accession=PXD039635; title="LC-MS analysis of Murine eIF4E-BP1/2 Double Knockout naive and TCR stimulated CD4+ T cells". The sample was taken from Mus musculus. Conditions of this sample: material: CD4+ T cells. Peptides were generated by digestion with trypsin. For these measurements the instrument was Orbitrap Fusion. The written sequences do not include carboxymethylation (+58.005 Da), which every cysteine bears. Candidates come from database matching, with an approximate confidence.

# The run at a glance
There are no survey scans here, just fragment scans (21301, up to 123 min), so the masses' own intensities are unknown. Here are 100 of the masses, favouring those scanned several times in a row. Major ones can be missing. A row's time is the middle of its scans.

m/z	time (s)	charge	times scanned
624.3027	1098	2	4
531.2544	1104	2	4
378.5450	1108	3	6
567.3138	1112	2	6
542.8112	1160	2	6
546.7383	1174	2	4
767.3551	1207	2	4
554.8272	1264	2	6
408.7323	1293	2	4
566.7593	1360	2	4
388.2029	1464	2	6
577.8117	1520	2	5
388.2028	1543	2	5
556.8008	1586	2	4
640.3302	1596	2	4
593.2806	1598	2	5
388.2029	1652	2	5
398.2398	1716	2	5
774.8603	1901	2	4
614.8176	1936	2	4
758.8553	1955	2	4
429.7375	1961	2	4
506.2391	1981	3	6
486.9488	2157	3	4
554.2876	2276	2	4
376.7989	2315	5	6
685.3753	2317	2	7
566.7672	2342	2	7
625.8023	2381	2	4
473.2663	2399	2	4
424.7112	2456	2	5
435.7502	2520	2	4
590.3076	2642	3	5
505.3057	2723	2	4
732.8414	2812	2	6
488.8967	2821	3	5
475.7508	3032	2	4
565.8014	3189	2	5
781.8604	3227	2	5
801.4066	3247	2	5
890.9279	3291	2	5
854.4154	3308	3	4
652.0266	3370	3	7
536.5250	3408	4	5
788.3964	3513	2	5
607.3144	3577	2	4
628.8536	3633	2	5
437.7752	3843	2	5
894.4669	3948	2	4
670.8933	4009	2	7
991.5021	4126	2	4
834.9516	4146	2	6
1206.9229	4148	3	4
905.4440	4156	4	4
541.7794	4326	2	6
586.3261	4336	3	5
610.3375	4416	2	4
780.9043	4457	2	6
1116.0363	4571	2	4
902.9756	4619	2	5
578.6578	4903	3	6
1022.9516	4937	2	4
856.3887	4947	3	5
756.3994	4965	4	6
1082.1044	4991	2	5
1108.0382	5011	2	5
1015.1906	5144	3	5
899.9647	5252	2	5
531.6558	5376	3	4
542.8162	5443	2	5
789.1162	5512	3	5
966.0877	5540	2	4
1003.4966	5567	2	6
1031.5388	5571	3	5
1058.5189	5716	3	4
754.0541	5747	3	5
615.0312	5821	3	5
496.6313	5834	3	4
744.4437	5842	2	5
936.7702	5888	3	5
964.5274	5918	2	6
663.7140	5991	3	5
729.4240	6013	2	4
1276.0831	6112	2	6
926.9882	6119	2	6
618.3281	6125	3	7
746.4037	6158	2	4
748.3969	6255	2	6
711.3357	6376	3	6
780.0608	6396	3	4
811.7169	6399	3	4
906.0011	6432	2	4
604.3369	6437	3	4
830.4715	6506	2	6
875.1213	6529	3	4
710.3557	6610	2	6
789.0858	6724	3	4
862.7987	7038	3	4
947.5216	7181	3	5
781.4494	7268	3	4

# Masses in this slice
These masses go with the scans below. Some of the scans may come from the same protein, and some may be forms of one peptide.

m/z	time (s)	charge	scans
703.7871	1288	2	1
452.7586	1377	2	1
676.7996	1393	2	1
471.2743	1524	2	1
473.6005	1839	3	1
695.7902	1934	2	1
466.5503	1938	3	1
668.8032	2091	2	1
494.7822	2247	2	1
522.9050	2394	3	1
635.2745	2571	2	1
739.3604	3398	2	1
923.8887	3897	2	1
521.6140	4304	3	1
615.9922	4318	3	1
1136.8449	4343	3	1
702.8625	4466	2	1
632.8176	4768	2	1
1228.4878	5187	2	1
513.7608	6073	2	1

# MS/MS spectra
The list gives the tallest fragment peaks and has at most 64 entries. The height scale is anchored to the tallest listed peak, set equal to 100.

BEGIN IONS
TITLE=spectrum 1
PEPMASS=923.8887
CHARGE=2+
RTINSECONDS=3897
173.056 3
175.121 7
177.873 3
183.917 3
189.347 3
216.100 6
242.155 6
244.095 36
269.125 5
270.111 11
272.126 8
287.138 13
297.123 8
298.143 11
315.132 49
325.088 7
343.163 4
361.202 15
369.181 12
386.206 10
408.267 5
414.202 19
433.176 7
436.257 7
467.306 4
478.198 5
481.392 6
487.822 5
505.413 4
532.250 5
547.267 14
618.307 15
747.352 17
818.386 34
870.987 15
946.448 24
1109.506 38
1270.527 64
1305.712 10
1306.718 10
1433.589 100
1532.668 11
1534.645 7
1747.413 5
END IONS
Fragment annotation: 175.121 y1; 361.202 y2; 547.267 y4; 618.307 y5; 747.352 y6; 818.386 y7; 946.448 y8; 1109.506 y9; 1270.527 y10; 1433.589 y11; 1532.668 y12; 173.056 b2; 244.095 b3; 315.132 b4; 414.202 b5; 297.123 b4-H2O; 216.100 a3; 287.138 a4; 386.206 a5; 272.126 int. AEA; 325.088 int. YC
Suggested sequence: GDAAVYCYQAEAGEWR
Probability: 0.99

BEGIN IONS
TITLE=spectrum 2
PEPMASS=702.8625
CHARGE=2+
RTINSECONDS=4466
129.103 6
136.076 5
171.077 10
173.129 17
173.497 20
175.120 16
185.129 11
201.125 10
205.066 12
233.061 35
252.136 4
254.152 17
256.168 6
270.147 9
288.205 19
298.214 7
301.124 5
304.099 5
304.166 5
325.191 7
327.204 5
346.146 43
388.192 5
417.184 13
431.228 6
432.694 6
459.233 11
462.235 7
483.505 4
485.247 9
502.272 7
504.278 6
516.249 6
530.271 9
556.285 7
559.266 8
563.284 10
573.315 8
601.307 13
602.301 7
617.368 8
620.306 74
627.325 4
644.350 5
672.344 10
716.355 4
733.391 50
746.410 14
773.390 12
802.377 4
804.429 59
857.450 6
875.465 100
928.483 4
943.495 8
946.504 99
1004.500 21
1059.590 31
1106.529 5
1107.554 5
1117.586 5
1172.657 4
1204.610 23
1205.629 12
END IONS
Fragment annotation: 175.120 y1; 304.166 y2; 462.235 y4; 563.284 y5; 620.306 y6; 733.391 y7; 804.429 y8; 875.465 y9; 946.504 y10; 1059.590 y11; 233.061 b2; 346.146 b3; 459.233 b4; 530.271 b5; 601.307 b6; 672.344 b7; 943.495 b10; 602.301 y6-H2O; 857.450 y9-H2O; 205.066 a2; 502.272 a5; 573.315 a6; 644.350 a7; 185.129 int. LA; 256.168 int. LAA; 298.214 int. LLA; 327.204 int. LAAA; 388.192 int. CLL
Suggested sequence: ACLLAAALGTTGER
Probability: 0.99

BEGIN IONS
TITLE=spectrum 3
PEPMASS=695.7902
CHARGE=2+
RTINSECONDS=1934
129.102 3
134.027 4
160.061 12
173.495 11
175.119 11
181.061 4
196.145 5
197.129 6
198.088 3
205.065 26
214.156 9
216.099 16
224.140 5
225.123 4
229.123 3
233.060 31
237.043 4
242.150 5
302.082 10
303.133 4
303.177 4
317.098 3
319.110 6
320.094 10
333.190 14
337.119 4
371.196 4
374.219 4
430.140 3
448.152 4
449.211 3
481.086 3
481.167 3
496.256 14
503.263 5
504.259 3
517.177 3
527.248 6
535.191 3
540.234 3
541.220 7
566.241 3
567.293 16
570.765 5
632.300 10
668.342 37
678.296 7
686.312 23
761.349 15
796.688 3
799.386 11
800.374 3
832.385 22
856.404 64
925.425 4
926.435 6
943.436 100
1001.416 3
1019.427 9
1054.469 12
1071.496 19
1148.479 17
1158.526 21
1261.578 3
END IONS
Fragment annotation: 175.119 y1; 333.190 y3; 496.256 y4; 567.293 y5; 668.342 y6; 799.386 y7; 856.404 y8; 943.436 y9; 1071.496 y10; 1158.526 y11; 233.060 b2; 320.094 b3; 448.152 b4; 535.191 b5; 925.425 y9-H2O; 1054.469 y10-NH3; 527.248 y10-H2O^2; 570.765 y11-H2O^2; 302.082 b3-H2O; 430.140 b4-H2O; 517.177 b5-H2O; 134.027 a1; 205.065 a2; 198.088 int. SQ-H2O; 216.099 int. SQ; 303.133 int. SQS
Suggested sequence: CASQSGMTAYGTR
Probability: 0.99

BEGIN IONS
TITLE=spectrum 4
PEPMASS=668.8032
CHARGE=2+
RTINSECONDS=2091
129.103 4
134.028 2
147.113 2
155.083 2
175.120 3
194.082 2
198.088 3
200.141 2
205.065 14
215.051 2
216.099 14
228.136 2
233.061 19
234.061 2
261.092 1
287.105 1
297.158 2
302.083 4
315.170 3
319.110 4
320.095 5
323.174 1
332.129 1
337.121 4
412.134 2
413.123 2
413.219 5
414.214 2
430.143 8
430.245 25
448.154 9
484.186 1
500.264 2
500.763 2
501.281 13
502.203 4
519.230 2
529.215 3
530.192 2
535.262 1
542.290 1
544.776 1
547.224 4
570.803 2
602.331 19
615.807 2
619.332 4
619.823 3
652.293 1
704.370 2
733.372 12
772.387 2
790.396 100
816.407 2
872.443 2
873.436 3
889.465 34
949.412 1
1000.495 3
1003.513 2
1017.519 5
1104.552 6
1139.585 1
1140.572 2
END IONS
Fragment annotation: 175.120 y1; 430.245 y4; 501.281 y5; 602.331 y6; 733.372 y7; 790.396 y8; 889.465 y9; 1017.519 y10; 1104.552 y11; 233.061 b2; 320.095 b3; 448.154 b4; 547.224 b5; 413.219 y4-NH3; 772.387 y8-H2O; 872.443 y9-NH3; 1000.495 y10-NH3; 500.264 y10-H2O^2; 215.051 b2-H2O; 302.083 b3-H2O; 430.143 b4-H2O; 529.215 b5-H2O; 530.192 b5-NH3; 134.028 a1; 205.065 a2; 519.230 a5; 155.083 int. PG; 198.088 int. SQ-H2O; 200.141 int. QV-CO; 216.099 int. SQ; 228.136 int. QV; 297.158 int. SQV-H2O; 315.170 int. SQV; 500.763 y10-H2O^2 isotope
Suggested sequence: CASQVGMTAPGTR
Probability: 0.99

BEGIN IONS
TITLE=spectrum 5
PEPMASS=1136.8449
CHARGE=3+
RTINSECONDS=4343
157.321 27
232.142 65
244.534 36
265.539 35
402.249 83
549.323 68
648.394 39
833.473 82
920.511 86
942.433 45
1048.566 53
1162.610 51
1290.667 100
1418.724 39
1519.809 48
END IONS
Fragment annotation: 232.142 y2; 402.249 y4; 549.323 y5; 648.394 y6; 833.473 y8; 920.511 y9; 1048.566 y10; 1162.610 y11; 1290.667 y13; 1418.724 y14
Suggested sequence: LGTDKCDNSSMSLQMGYTQGANQSGQVFGLGR
Probability: 0.90

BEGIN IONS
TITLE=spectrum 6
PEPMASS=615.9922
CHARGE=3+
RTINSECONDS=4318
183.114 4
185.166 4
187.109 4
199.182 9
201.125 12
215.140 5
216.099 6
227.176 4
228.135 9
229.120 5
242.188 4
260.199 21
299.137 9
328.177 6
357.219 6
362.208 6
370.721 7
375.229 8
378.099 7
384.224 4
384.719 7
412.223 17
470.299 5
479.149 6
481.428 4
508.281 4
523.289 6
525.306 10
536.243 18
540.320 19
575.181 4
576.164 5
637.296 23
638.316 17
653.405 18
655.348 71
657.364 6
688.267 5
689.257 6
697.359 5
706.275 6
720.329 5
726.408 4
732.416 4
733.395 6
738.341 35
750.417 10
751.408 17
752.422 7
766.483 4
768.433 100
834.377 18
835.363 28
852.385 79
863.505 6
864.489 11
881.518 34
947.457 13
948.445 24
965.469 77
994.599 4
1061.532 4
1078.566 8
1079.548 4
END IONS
Fragment annotation: 260.199 y2; 375.229 y3; 536.243 y4; 637.296 y5; 738.341 y6; 852.385 y7; 965.469 y8; 1078.566 y9; 229.120 b2; 357.219 b3; 655.348 b6; 328.177 b6^2; 768.433 b7; 384.719 b7^2; 881.518 b8; 994.599 b9; 242.188 y2-H2O; 720.329 y6-H2O; 834.377 y7-H2O; 835.363 y7-NH3; 947.457 y8-H2O; 948.445 y8-NH3; 1061.532 y9-NH3; 523.289 b5-H2O; 638.316 b6-NH3; 750.417 b7-H2O; 751.408 b7-NH3; 863.505 b8-H2O; 864.489 b8-NH3; 201.125 a2; 199.182 int. LL-CO; 216.099 int. NT; 227.176 int. LL; 228.135 int. NL; 299.137 int. PSN; 378.099 int. TCD; 412.223 int. PSNL; 479.149 int. TTCD; 525.306 int. PSNLL
Suggested sequence: DLKPSNLLLNTTCDLK
Probability: 0.65
Lower-ranked matches: DLKPSNLLINTTCDLK, probability 0.30
Mass alone cannot separate the I and L versions.

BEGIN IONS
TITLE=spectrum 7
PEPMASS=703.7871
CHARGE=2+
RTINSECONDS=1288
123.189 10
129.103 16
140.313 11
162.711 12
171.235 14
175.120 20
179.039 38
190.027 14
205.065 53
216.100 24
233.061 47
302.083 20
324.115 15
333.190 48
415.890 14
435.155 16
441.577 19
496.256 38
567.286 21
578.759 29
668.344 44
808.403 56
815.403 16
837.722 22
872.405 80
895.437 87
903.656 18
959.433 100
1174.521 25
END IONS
Relative to scan 3, this peptide measures about 15.99 Da heavier. The peaks in common include that scan's b2, y1, y3, y4, y5 and y6. Moved by the same mass: that scan's y8 to 872.405, y9 to 959.433, y11 to 1174.521.
Fragment annotation: 175.120 y1; 333.190 y3; 496.256 y4; 567.286 y5; 668.344 y6; 872.405 y8; 959.433 y9; 1174.521 y11; 233.061 b2; 808.403 y8-CH4SO; 895.437 y9-CH4SO; 578.759 y11-H2O^2; 302.083 b3-H2O; 205.065 a2; 216.100 int. SQ
Suggested sequence: CASQSGM[Oxidation]TAYGTR
Probability: 0.99

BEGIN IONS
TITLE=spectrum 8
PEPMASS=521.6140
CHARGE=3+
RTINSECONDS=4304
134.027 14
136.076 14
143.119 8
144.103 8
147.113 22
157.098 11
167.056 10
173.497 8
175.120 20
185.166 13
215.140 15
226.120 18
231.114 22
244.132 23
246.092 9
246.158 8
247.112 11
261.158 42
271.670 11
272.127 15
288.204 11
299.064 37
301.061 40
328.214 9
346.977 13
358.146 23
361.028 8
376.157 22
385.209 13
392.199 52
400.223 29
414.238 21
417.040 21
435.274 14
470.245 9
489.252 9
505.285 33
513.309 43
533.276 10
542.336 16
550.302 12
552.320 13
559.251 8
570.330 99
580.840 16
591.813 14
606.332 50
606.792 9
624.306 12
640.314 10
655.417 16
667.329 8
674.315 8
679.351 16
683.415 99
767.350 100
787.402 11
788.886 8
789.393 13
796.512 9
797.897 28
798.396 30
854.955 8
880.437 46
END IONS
Fragment annotation: 147.113 y1; 261.158 y2; 392.199 y3; 505.285 y4; 606.332 y5; 767.350 y6; 880.437 y7; 414.238 b4; 570.330 b6; 683.415 b7; 244.132 y2-NH3; 624.306 y11-NH3^2; 552.320 b6-H2O; 143.119 a2; 542.336 a6; 655.417 a7; 157.098 int. GV; 215.140 int. TL; 246.092 int. MN; 272.127 int. DGV; 358.146 int. LCT-H2O; 376.157 int. LCT; 385.209 int. DGVI; 400.223 int. KDGV
Suggested sequence: GLKDGVILCTLMNK
Probability: 0.99

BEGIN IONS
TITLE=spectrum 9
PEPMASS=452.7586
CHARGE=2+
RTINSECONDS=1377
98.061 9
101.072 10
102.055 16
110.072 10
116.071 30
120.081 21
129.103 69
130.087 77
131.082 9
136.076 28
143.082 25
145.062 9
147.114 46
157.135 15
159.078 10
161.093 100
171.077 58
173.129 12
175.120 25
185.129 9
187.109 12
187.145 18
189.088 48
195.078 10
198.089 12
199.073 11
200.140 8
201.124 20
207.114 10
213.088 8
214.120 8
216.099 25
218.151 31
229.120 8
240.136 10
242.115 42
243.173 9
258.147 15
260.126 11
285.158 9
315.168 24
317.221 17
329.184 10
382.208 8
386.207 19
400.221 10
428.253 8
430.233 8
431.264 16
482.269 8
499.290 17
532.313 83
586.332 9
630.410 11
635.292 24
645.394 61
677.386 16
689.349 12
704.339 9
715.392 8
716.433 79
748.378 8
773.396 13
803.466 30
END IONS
Fragment annotation: 147.114 y1; 218.151 y2; 317.221 y3; 431.264 y4; 532.313 y5; 645.394 y6; 716.433 y7; 803.466 y8; 189.088 b2; 260.126 b3; 129.103 y1-H2O; 130.087 y1-NH3; 200.140 y2-H2O; 201.124 y2-NH3; 258.147 y5-NH3^2; 171.077 b2-H2O; 242.115 b3-H2O; 161.093 a2; 131.082 int. SA-CO; 157.135 int. AI-CO; 159.078 int. SA; 185.129 int. AI; 198.089 int. TN-H2O; 214.120 int. NV; 216.099 int. TN; 285.158 int. NVA; 315.168 int. TNV; 329.184 int. ITN; 386.207 int. TNVA; 400.221 int. AITN; 428.253 int. ITNV
Suggested sequence: TSAITNVAK
Probability: 0.99

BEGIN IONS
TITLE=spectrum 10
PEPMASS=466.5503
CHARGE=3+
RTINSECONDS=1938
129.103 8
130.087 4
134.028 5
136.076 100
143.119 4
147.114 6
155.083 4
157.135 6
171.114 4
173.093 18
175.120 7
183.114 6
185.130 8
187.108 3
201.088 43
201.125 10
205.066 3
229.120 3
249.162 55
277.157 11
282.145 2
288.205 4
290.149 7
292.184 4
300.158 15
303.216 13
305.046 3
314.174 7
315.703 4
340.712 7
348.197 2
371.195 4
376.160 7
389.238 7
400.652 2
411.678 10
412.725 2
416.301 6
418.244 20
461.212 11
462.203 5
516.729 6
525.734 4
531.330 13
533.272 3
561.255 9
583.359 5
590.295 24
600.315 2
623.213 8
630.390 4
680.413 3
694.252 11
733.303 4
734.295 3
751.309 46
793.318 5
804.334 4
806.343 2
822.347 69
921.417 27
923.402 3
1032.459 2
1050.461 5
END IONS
Fragment annotation: 147.114 y1; 303.216 y2; 418.244 y3; 533.272 y4; 590.295 y5; 751.309 y6; 376.160 y6^2; 822.347 y7; 411.678 y7^2; 921.417 y8; 461.212 y8^2; 1050.461 y9; 525.734 y9^2; 561.255 y10^2; 277.157 b2; 348.197 b3; 129.103 y1-H2O; 130.087 y1-NH3; 733.303 y6-H2O; 804.334 y7-H2O; 1032.459 y9-H2O; 516.729 y9-H2O^2; 249.162 a2; 143.119 int. VA-CO; 157.135 int. LA-CO; 171.114 int. VA; 173.093 int. AE-CO; 185.130 int. LA; 201.088 int. AE; 201.125 int. EV-CO; 229.120 int. EV; 282.145 int. AEV-H2O; 300.158 int. AEV; 314.174 int. LAE; 371.195 int. AEVA; 136.076 immonium Y
Suggested sequence: YLAEVACGDDRK
Probability: 0.99

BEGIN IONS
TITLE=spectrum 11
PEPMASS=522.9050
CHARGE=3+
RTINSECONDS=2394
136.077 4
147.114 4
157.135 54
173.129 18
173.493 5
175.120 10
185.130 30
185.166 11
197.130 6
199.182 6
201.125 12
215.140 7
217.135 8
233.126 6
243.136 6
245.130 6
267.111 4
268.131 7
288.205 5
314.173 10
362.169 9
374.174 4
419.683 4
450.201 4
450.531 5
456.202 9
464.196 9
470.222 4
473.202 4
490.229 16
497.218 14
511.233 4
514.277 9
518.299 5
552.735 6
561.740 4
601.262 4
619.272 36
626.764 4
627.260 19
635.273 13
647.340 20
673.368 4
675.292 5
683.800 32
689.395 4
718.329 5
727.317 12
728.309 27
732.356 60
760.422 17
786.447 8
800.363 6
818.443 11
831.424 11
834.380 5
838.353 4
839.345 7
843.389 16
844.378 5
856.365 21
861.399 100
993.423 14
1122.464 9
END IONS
Fragment annotation: 175.120 y1; 464.196 y3; 627.260 y4; 728.309 y5; 856.365 y6; 993.423 y7; 497.218 y7^2; 1122.464 y8; 561.740 y8^2; 635.273 y9^2; 683.800 y10^2; 456.202 y10^3; 727.317 y11^2; 201.125 b2; 838.353 y6-H2O; 839.345 y6-NH3; 419.683 y6-H2O^2; 552.735 y8-H2O^2; 626.764 y9-NH3^2; 675.292 y10-NH3^2; 173.129 a2; 374.174 int. PFE; 511.233 int. PFEH; 136.077 immonium Y
Suggested sequence: ISPFEHQTYCQR
Probability: 0.99

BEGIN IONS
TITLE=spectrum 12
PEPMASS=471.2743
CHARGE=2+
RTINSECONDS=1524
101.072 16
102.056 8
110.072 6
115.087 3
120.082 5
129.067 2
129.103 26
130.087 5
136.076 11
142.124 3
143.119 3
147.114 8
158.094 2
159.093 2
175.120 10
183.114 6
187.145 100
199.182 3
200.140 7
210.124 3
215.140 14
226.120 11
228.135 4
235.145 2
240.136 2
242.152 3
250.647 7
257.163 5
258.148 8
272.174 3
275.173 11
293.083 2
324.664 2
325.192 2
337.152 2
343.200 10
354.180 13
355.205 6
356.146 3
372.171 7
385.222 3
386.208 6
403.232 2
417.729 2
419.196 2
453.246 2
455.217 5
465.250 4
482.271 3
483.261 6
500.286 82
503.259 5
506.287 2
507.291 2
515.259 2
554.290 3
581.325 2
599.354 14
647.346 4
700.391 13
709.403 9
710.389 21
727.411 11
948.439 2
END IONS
Fragment annotation: 147.114 y1; 275.173 y2; 403.232 y3; 500.286 y4; 250.647 y4^2; 599.354 y5; 727.411 y6; 215.140 b2; 343.200 b3; 129.103 y1-H2O; 130.087 y1-NH3; 257.163 y2-H2O; 258.148 y2-NH3; 385.222 y3-H2O; 386.208 y3-NH3; 483.261 y4-NH3; 710.389 y6-NH3; 325.192 b3-H2O; 187.145 a2; 200.140 int. QV-CO; 226.120 int. PQ; 228.135 int. QV; 242.152 int. IQ; 354.180 int. PQQ; 453.246 int. QVPQ; 101.072 immonium Q
Suggested sequence: TIQVPQQK
Probability: 0.99

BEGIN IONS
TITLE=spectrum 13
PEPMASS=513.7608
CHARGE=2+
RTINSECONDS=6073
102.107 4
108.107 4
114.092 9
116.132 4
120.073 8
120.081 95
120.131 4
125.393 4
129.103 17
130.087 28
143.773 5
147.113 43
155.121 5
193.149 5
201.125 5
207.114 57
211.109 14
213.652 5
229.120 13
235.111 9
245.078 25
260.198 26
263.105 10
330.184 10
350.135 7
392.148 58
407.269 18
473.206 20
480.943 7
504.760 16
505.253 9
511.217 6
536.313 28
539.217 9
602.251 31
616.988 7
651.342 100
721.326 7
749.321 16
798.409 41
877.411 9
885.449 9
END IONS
Fragment annotation: 147.113 y1; 260.198 y2; 407.269 y3; 536.313 y4; 651.342 y5; 798.409 y6; 229.120 b2; 129.103 y1-H2O; 130.087 y1-NH3; 211.109 b2-H2O; 473.206 b4-H2O; 602.251 b5-H2O; 749.321 b6-H2O; 201.125 a2; 504.760 precursor-H2O^2; 505.253 precursor-NH3^2; 235.111 int. DF-CO; 245.078 int. DE; 263.105 int. DF; 392.148 int. FDE; 539.217 int. FDEF; 120.081 immonium F
Suggested sequence: IDFDEFLK
Probability: 0.99

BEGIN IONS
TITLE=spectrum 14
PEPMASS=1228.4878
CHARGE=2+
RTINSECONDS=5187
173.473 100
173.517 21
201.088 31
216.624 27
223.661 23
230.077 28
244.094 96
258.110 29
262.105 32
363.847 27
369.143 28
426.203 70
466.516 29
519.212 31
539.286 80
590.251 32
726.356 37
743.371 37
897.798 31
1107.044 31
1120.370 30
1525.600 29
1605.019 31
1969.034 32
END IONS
Fragment annotation: 262.105 y2; 519.212 y5; 590.251 y6; 230.077 b2; 743.371 b6; 244.094 y2-H2O; 426.203 b4-H2O; 539.286 b5-H2O; 726.356 b6-NH3; 201.088 int. AE; 258.110 int. AGE
Suggested sequence: DNLTLWTSDSAGEECDAAEGAEN
Probability: 0.60
Lower-ranked matches: anything else, probability 0.40

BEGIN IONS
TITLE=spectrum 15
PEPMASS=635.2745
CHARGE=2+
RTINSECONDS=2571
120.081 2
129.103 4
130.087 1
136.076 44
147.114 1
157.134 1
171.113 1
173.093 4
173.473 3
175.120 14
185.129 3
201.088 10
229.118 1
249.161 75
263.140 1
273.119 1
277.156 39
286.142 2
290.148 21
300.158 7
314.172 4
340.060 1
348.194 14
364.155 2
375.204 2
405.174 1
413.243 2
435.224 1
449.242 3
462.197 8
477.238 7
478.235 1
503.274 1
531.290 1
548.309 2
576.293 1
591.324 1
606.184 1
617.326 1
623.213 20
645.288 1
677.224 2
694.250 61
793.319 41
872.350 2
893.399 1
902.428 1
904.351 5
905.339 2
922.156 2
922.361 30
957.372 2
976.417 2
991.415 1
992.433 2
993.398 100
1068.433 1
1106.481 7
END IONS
Relative to scan 10, the neutral mass is about 128.09 Da lighter. The peaks in common include that scan's b2 and b3. Moved by the same mass: scan 10's y2 to 175.120 (y1 here), y3 to 290.148 (y2 here), y4 to 405.174 (y3 here), y5 to 462.197 (y4 here), y6 to 623.213 (y5 here).
Fragment annotation: 175.120 y1; 290.148 y2; 405.174 y3; 462.197 y4; 623.213 y5; 694.250 y6; 793.319 y7; 922.361 y8; 993.398 y9; 1106.481 y10; 277.156 b2; 348.194 b3; 477.238 b4; 273.119 y2-NH3; 606.184 y5-NH3; 677.224 y6-NH3; 904.351 y8-H2O; 905.339 y8-NH3; 249.161 a2; 449.242 a4; 157.134 int. LA-CO; 171.113 int. VA; 173.093 int. AE-CO; 185.129 int. LA; 201.088 int. AE; 229.118 int. EV; 300.158 int. AEV; 314.172 int. LAE; 413.243 int. LAEV; 136.076 immonium Y
Suggested sequence: YLAEVACGDDR
Probability: 0.99

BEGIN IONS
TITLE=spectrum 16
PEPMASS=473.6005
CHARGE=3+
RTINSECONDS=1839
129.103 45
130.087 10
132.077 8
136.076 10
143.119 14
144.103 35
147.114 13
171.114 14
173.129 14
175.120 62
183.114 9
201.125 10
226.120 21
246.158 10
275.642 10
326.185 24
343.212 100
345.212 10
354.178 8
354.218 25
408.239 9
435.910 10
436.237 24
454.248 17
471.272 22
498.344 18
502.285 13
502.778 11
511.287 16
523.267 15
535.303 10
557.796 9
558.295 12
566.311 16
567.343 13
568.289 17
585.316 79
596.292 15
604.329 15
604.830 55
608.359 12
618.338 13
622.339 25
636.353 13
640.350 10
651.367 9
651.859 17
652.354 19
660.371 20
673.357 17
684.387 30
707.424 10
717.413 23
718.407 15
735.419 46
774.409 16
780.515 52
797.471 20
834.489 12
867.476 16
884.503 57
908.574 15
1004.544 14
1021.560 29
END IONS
Fragment annotation: 175.120 y1; 246.158 y2; 343.212 y3; 471.272 y4; 585.316 y5; 684.387 y6; 797.471 y7; 884.503 y8; 1021.560 y9; 511.287 y9^2; 660.371 y12^2; 535.303 b5; 622.339 b6; 735.419 b7; 834.489 b8; 326.185 y3-NH3; 454.248 y4-NH3; 568.289 y5-NH3; 867.476 y8-NH3; 1004.544 y9-NH3; 502.285 y9-H2O^2; 502.778 y9-NH3^2; 566.311 y10-H2O^2; 651.367 y12-H2O^2; 651.859 y12-NH3^2; 604.329 b6-H2O; 717.413 b7-H2O; 129.103 a2; 707.424 a7; 143.119 int. GI-CO; 171.114 int. GI; 173.129 int. SL-CO; 183.114 int. SL-H2O; 201.125 int. SL; 226.120 int. QP; 436.237 int. GIQH
Suggested sequence: VGIQHSLVNQPAR
Probability: 0.99

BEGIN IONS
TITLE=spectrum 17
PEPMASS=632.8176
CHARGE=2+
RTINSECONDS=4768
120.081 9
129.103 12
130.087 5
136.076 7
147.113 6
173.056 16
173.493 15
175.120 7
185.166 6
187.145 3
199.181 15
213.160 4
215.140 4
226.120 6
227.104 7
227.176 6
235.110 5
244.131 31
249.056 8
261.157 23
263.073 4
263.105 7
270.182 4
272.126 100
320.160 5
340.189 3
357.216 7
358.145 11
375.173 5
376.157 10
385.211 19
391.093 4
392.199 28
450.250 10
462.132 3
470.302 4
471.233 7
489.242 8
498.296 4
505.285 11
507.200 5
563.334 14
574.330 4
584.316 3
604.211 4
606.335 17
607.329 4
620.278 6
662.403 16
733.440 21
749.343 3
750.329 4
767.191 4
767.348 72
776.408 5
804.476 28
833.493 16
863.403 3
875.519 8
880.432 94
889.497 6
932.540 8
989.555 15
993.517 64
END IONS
Relative to scan 8, this peptide measures about 298.20 Da lighter. Shared peaks include that scan's y1, y2, y3, y4, y5, y6 and y7. Moved by the same mass: that scan's b6 to 272.126 (b3 here), b7 to 385.211 (b4 here).
Fragment annotation: 147.113 y1; 261.157 y2; 392.199 y3; 505.285 y4; 606.335 y5; 767.348 y6; 880.432 y7; 993.517 y8; 173.056 b2; 272.126 b3; 385.211 b4; 498.296 b5; 129.103 y1-H2O; 130.087 y1-NH3; 375.173 y3-NH3; 749.343 y6-H2O; 863.403 y7-NH3; 244.131 a3; 357.216 a4; 470.302 a5; 185.166 int. VI-CO; 187.145 int. TL-CO; 199.181 int. IL-CO; 213.160 int. VI; 215.140 int. TL; 227.176 int. IL; 263.073 int. CT; 270.182 int. GVI; 358.145 int. LCT-H2O; 376.157 int. LCT; 489.242 int. ILCT; 507.200 int. CTLM
Suggested sequence: DGVILCTLMNK
Probability: 0.99

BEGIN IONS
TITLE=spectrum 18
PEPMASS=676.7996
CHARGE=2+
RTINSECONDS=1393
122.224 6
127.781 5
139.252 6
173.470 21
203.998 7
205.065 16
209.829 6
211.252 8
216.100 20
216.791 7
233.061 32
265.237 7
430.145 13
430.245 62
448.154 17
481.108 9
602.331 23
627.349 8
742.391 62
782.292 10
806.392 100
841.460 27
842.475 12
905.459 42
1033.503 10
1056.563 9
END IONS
Relative to scan 4, the neutral mass is about 15.99 Da heavier. The peaks in common include scan 4's b2, b4, y4 and y6. Shifted by that mass: that scan's y8 to 806.392, y9 to 905.459.
Fragment annotation: 430.245 y4; 602.331 y6; 806.392 y8; 905.459 y9; 233.061 b2; 448.154 b4; 742.391 y8-CH4SO; 841.460 y9-CH4SO; 430.145 b4-H2O; 205.065 a2; 216.100 int. SQ
Suggested sequence: CASQVGM[Oxidation]TAPGTR
Probability: 0.99

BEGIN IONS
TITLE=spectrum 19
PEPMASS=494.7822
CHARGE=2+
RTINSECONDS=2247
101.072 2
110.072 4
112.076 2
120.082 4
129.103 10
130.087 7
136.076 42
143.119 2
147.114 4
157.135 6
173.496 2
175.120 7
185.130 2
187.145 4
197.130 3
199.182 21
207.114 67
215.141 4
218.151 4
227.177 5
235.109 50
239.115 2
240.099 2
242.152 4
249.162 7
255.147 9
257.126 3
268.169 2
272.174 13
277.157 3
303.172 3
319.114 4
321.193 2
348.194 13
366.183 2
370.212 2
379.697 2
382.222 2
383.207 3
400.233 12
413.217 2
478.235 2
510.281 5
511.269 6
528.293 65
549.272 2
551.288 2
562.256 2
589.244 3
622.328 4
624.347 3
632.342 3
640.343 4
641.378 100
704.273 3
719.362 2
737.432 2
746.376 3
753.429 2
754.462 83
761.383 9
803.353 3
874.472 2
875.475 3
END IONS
Fragment annotation: 175.120 y1; 272.174 y2; 400.233 y3; 528.293 y4; 641.378 y5; 321.193 y5^2; 754.462 y6; 235.109 b2; 348.194 b3; 255.147 y2-NH3; 382.222 y3-H2O; 383.207 y3-NH3; 510.281 y4-H2O; 511.269 y4-NH3; 624.347 y5-NH3; 737.432 y6-NH3; 207.114 a2; 199.182 int. II-CO; 227.177 int. II; 242.152 int. IQ; 249.162 int. YI-CO; 257.126 int. QQ; 277.157 int. YI; 370.212 int. IQQ; 101.072 immonium Q; 136.076 immonium Y
Suggested sequence: AYIIQQPR
Probability: 0.99

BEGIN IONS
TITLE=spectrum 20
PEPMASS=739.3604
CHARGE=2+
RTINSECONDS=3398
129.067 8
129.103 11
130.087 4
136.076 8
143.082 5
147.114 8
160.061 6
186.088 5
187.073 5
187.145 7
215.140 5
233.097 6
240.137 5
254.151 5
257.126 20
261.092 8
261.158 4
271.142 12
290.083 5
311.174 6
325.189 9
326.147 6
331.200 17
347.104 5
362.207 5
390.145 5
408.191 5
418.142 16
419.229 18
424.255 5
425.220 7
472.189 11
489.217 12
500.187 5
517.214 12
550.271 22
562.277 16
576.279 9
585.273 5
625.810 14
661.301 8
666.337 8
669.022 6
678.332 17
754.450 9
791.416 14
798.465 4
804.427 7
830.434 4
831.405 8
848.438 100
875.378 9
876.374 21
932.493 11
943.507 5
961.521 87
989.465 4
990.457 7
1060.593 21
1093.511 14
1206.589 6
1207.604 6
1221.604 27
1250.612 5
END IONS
Fragment annotation: 147.114 y1; 261.158 y2; 362.207 y3; 419.229 y4; 550.271 y5; 678.332 y6; 791.416 y7; 848.438 y8; 961.521 y9; 1060.593 y10; 1221.604 y11; 129.067 b2; 257.126 b3; 418.142 b4; 517.214 b5; 129.103 y1-H2O; 130.087 y1-NH3; 661.301 y6-NH3; 830.434 y8-H2O; 831.405 y8-NH3; 943.507 y9-H2O; 666.337 y12-H2O^2; 500.187 b5-NH3; 390.145 a4; 489.217 a5; 186.088 int. GQ; 233.097 int. CV-CO; 261.092 int. CV; 290.083 int. QC; 347.104 int. GQC
Suggested sequence: AGQCVIGLQMGTNK
Probability: 0.99

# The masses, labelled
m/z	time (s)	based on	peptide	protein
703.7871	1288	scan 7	CASQSGM[Oxidation]TAYGTR	Cnn2
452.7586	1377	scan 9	TSAITNVAK	Dapl1
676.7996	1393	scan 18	CASQVGM[Oxidation]TAPGTR	Cnn2
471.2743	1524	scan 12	TIQVPQQK	Poldip3
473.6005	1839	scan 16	VGIQHSLVNQPAR	Poldip3
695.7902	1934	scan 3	CASQSGMTAYGTR	Cnn2
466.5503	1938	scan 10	YLAEVACGDDRK	Ywhaq
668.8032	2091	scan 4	CASQVGMTAPGTR	Cnn2
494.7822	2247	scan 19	AYIIQQPR	Dapl1
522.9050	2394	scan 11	ISPFEHQTYCQR	Mapk1 (or a close relative)
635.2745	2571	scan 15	YLAEVACGDDR	Ywhaq
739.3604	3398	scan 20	AGQCVIGLQMGTNK	Cnn2
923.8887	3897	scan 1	GDAAVYCYQAEAGEWR	Kbtbd11
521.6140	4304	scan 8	GLKDGVILCTLMNK	Cnn2
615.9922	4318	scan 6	DLKPSNLLLNTTCDLK (I or L uncertain)	Mapk1 (or a close relative)
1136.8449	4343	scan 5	LGTDKCDNSSMSLQMGYTQGANQSGQVFGLGR	Cnn2
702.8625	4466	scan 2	ACLLAAALGTTGER	Kbtbd11
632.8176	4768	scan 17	DGVILCTLMNK	Cnn2
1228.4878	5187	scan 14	DNLTLWTSDSAGEECDAAEGAEN (uncertain)	Ywhaq, if the peptide is right
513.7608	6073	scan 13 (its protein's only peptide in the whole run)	IDFDEFLK	Tnnc2 (rests on one peptide)

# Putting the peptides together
- Scans 1 and 2: 2 peptides of Kelch repeat and BTB domain-containing protein 11 (Kbtbd11, Q8BNW9). These scans cover residues 300-313 and 329-344 of its 633 residues.
- Scans 3, 4, 5, 7, 8, 17, 18 and 20: 6 peptides of Calponin-2 (Cnn2, Q08093). These scans cover residues 53-66, 161-187, 215-227 and 235-266 of its 305 residues.
- Scans 6 and 11: 2 peptides of Mitogen-activated protein kinase 1 (Mapk1, P63085). These scans cover residues 54-65 and 147-162 of its 358 residues. Each could also come from a close relative.
- Scans 9 and 19: 2 peptides of Death-associated protein-like 1 (Dapl1, Q9D757). These scans cover residues 48-56 and 98-105 of its 107 residues.
- Scans 10 and 15: 2 peptides of 14-3-3 protein theta (Ywhaq, P68254). These scans cover residues 128-139 of its 245 residues. Scan 14 may belong here too.
- Scans 12 and 16: 2 peptides of Polymerase delta-interacting protein 3 (Poldip3, Q8BG81). These scans cover residues 34-46 and 148-155 of its 420 residues.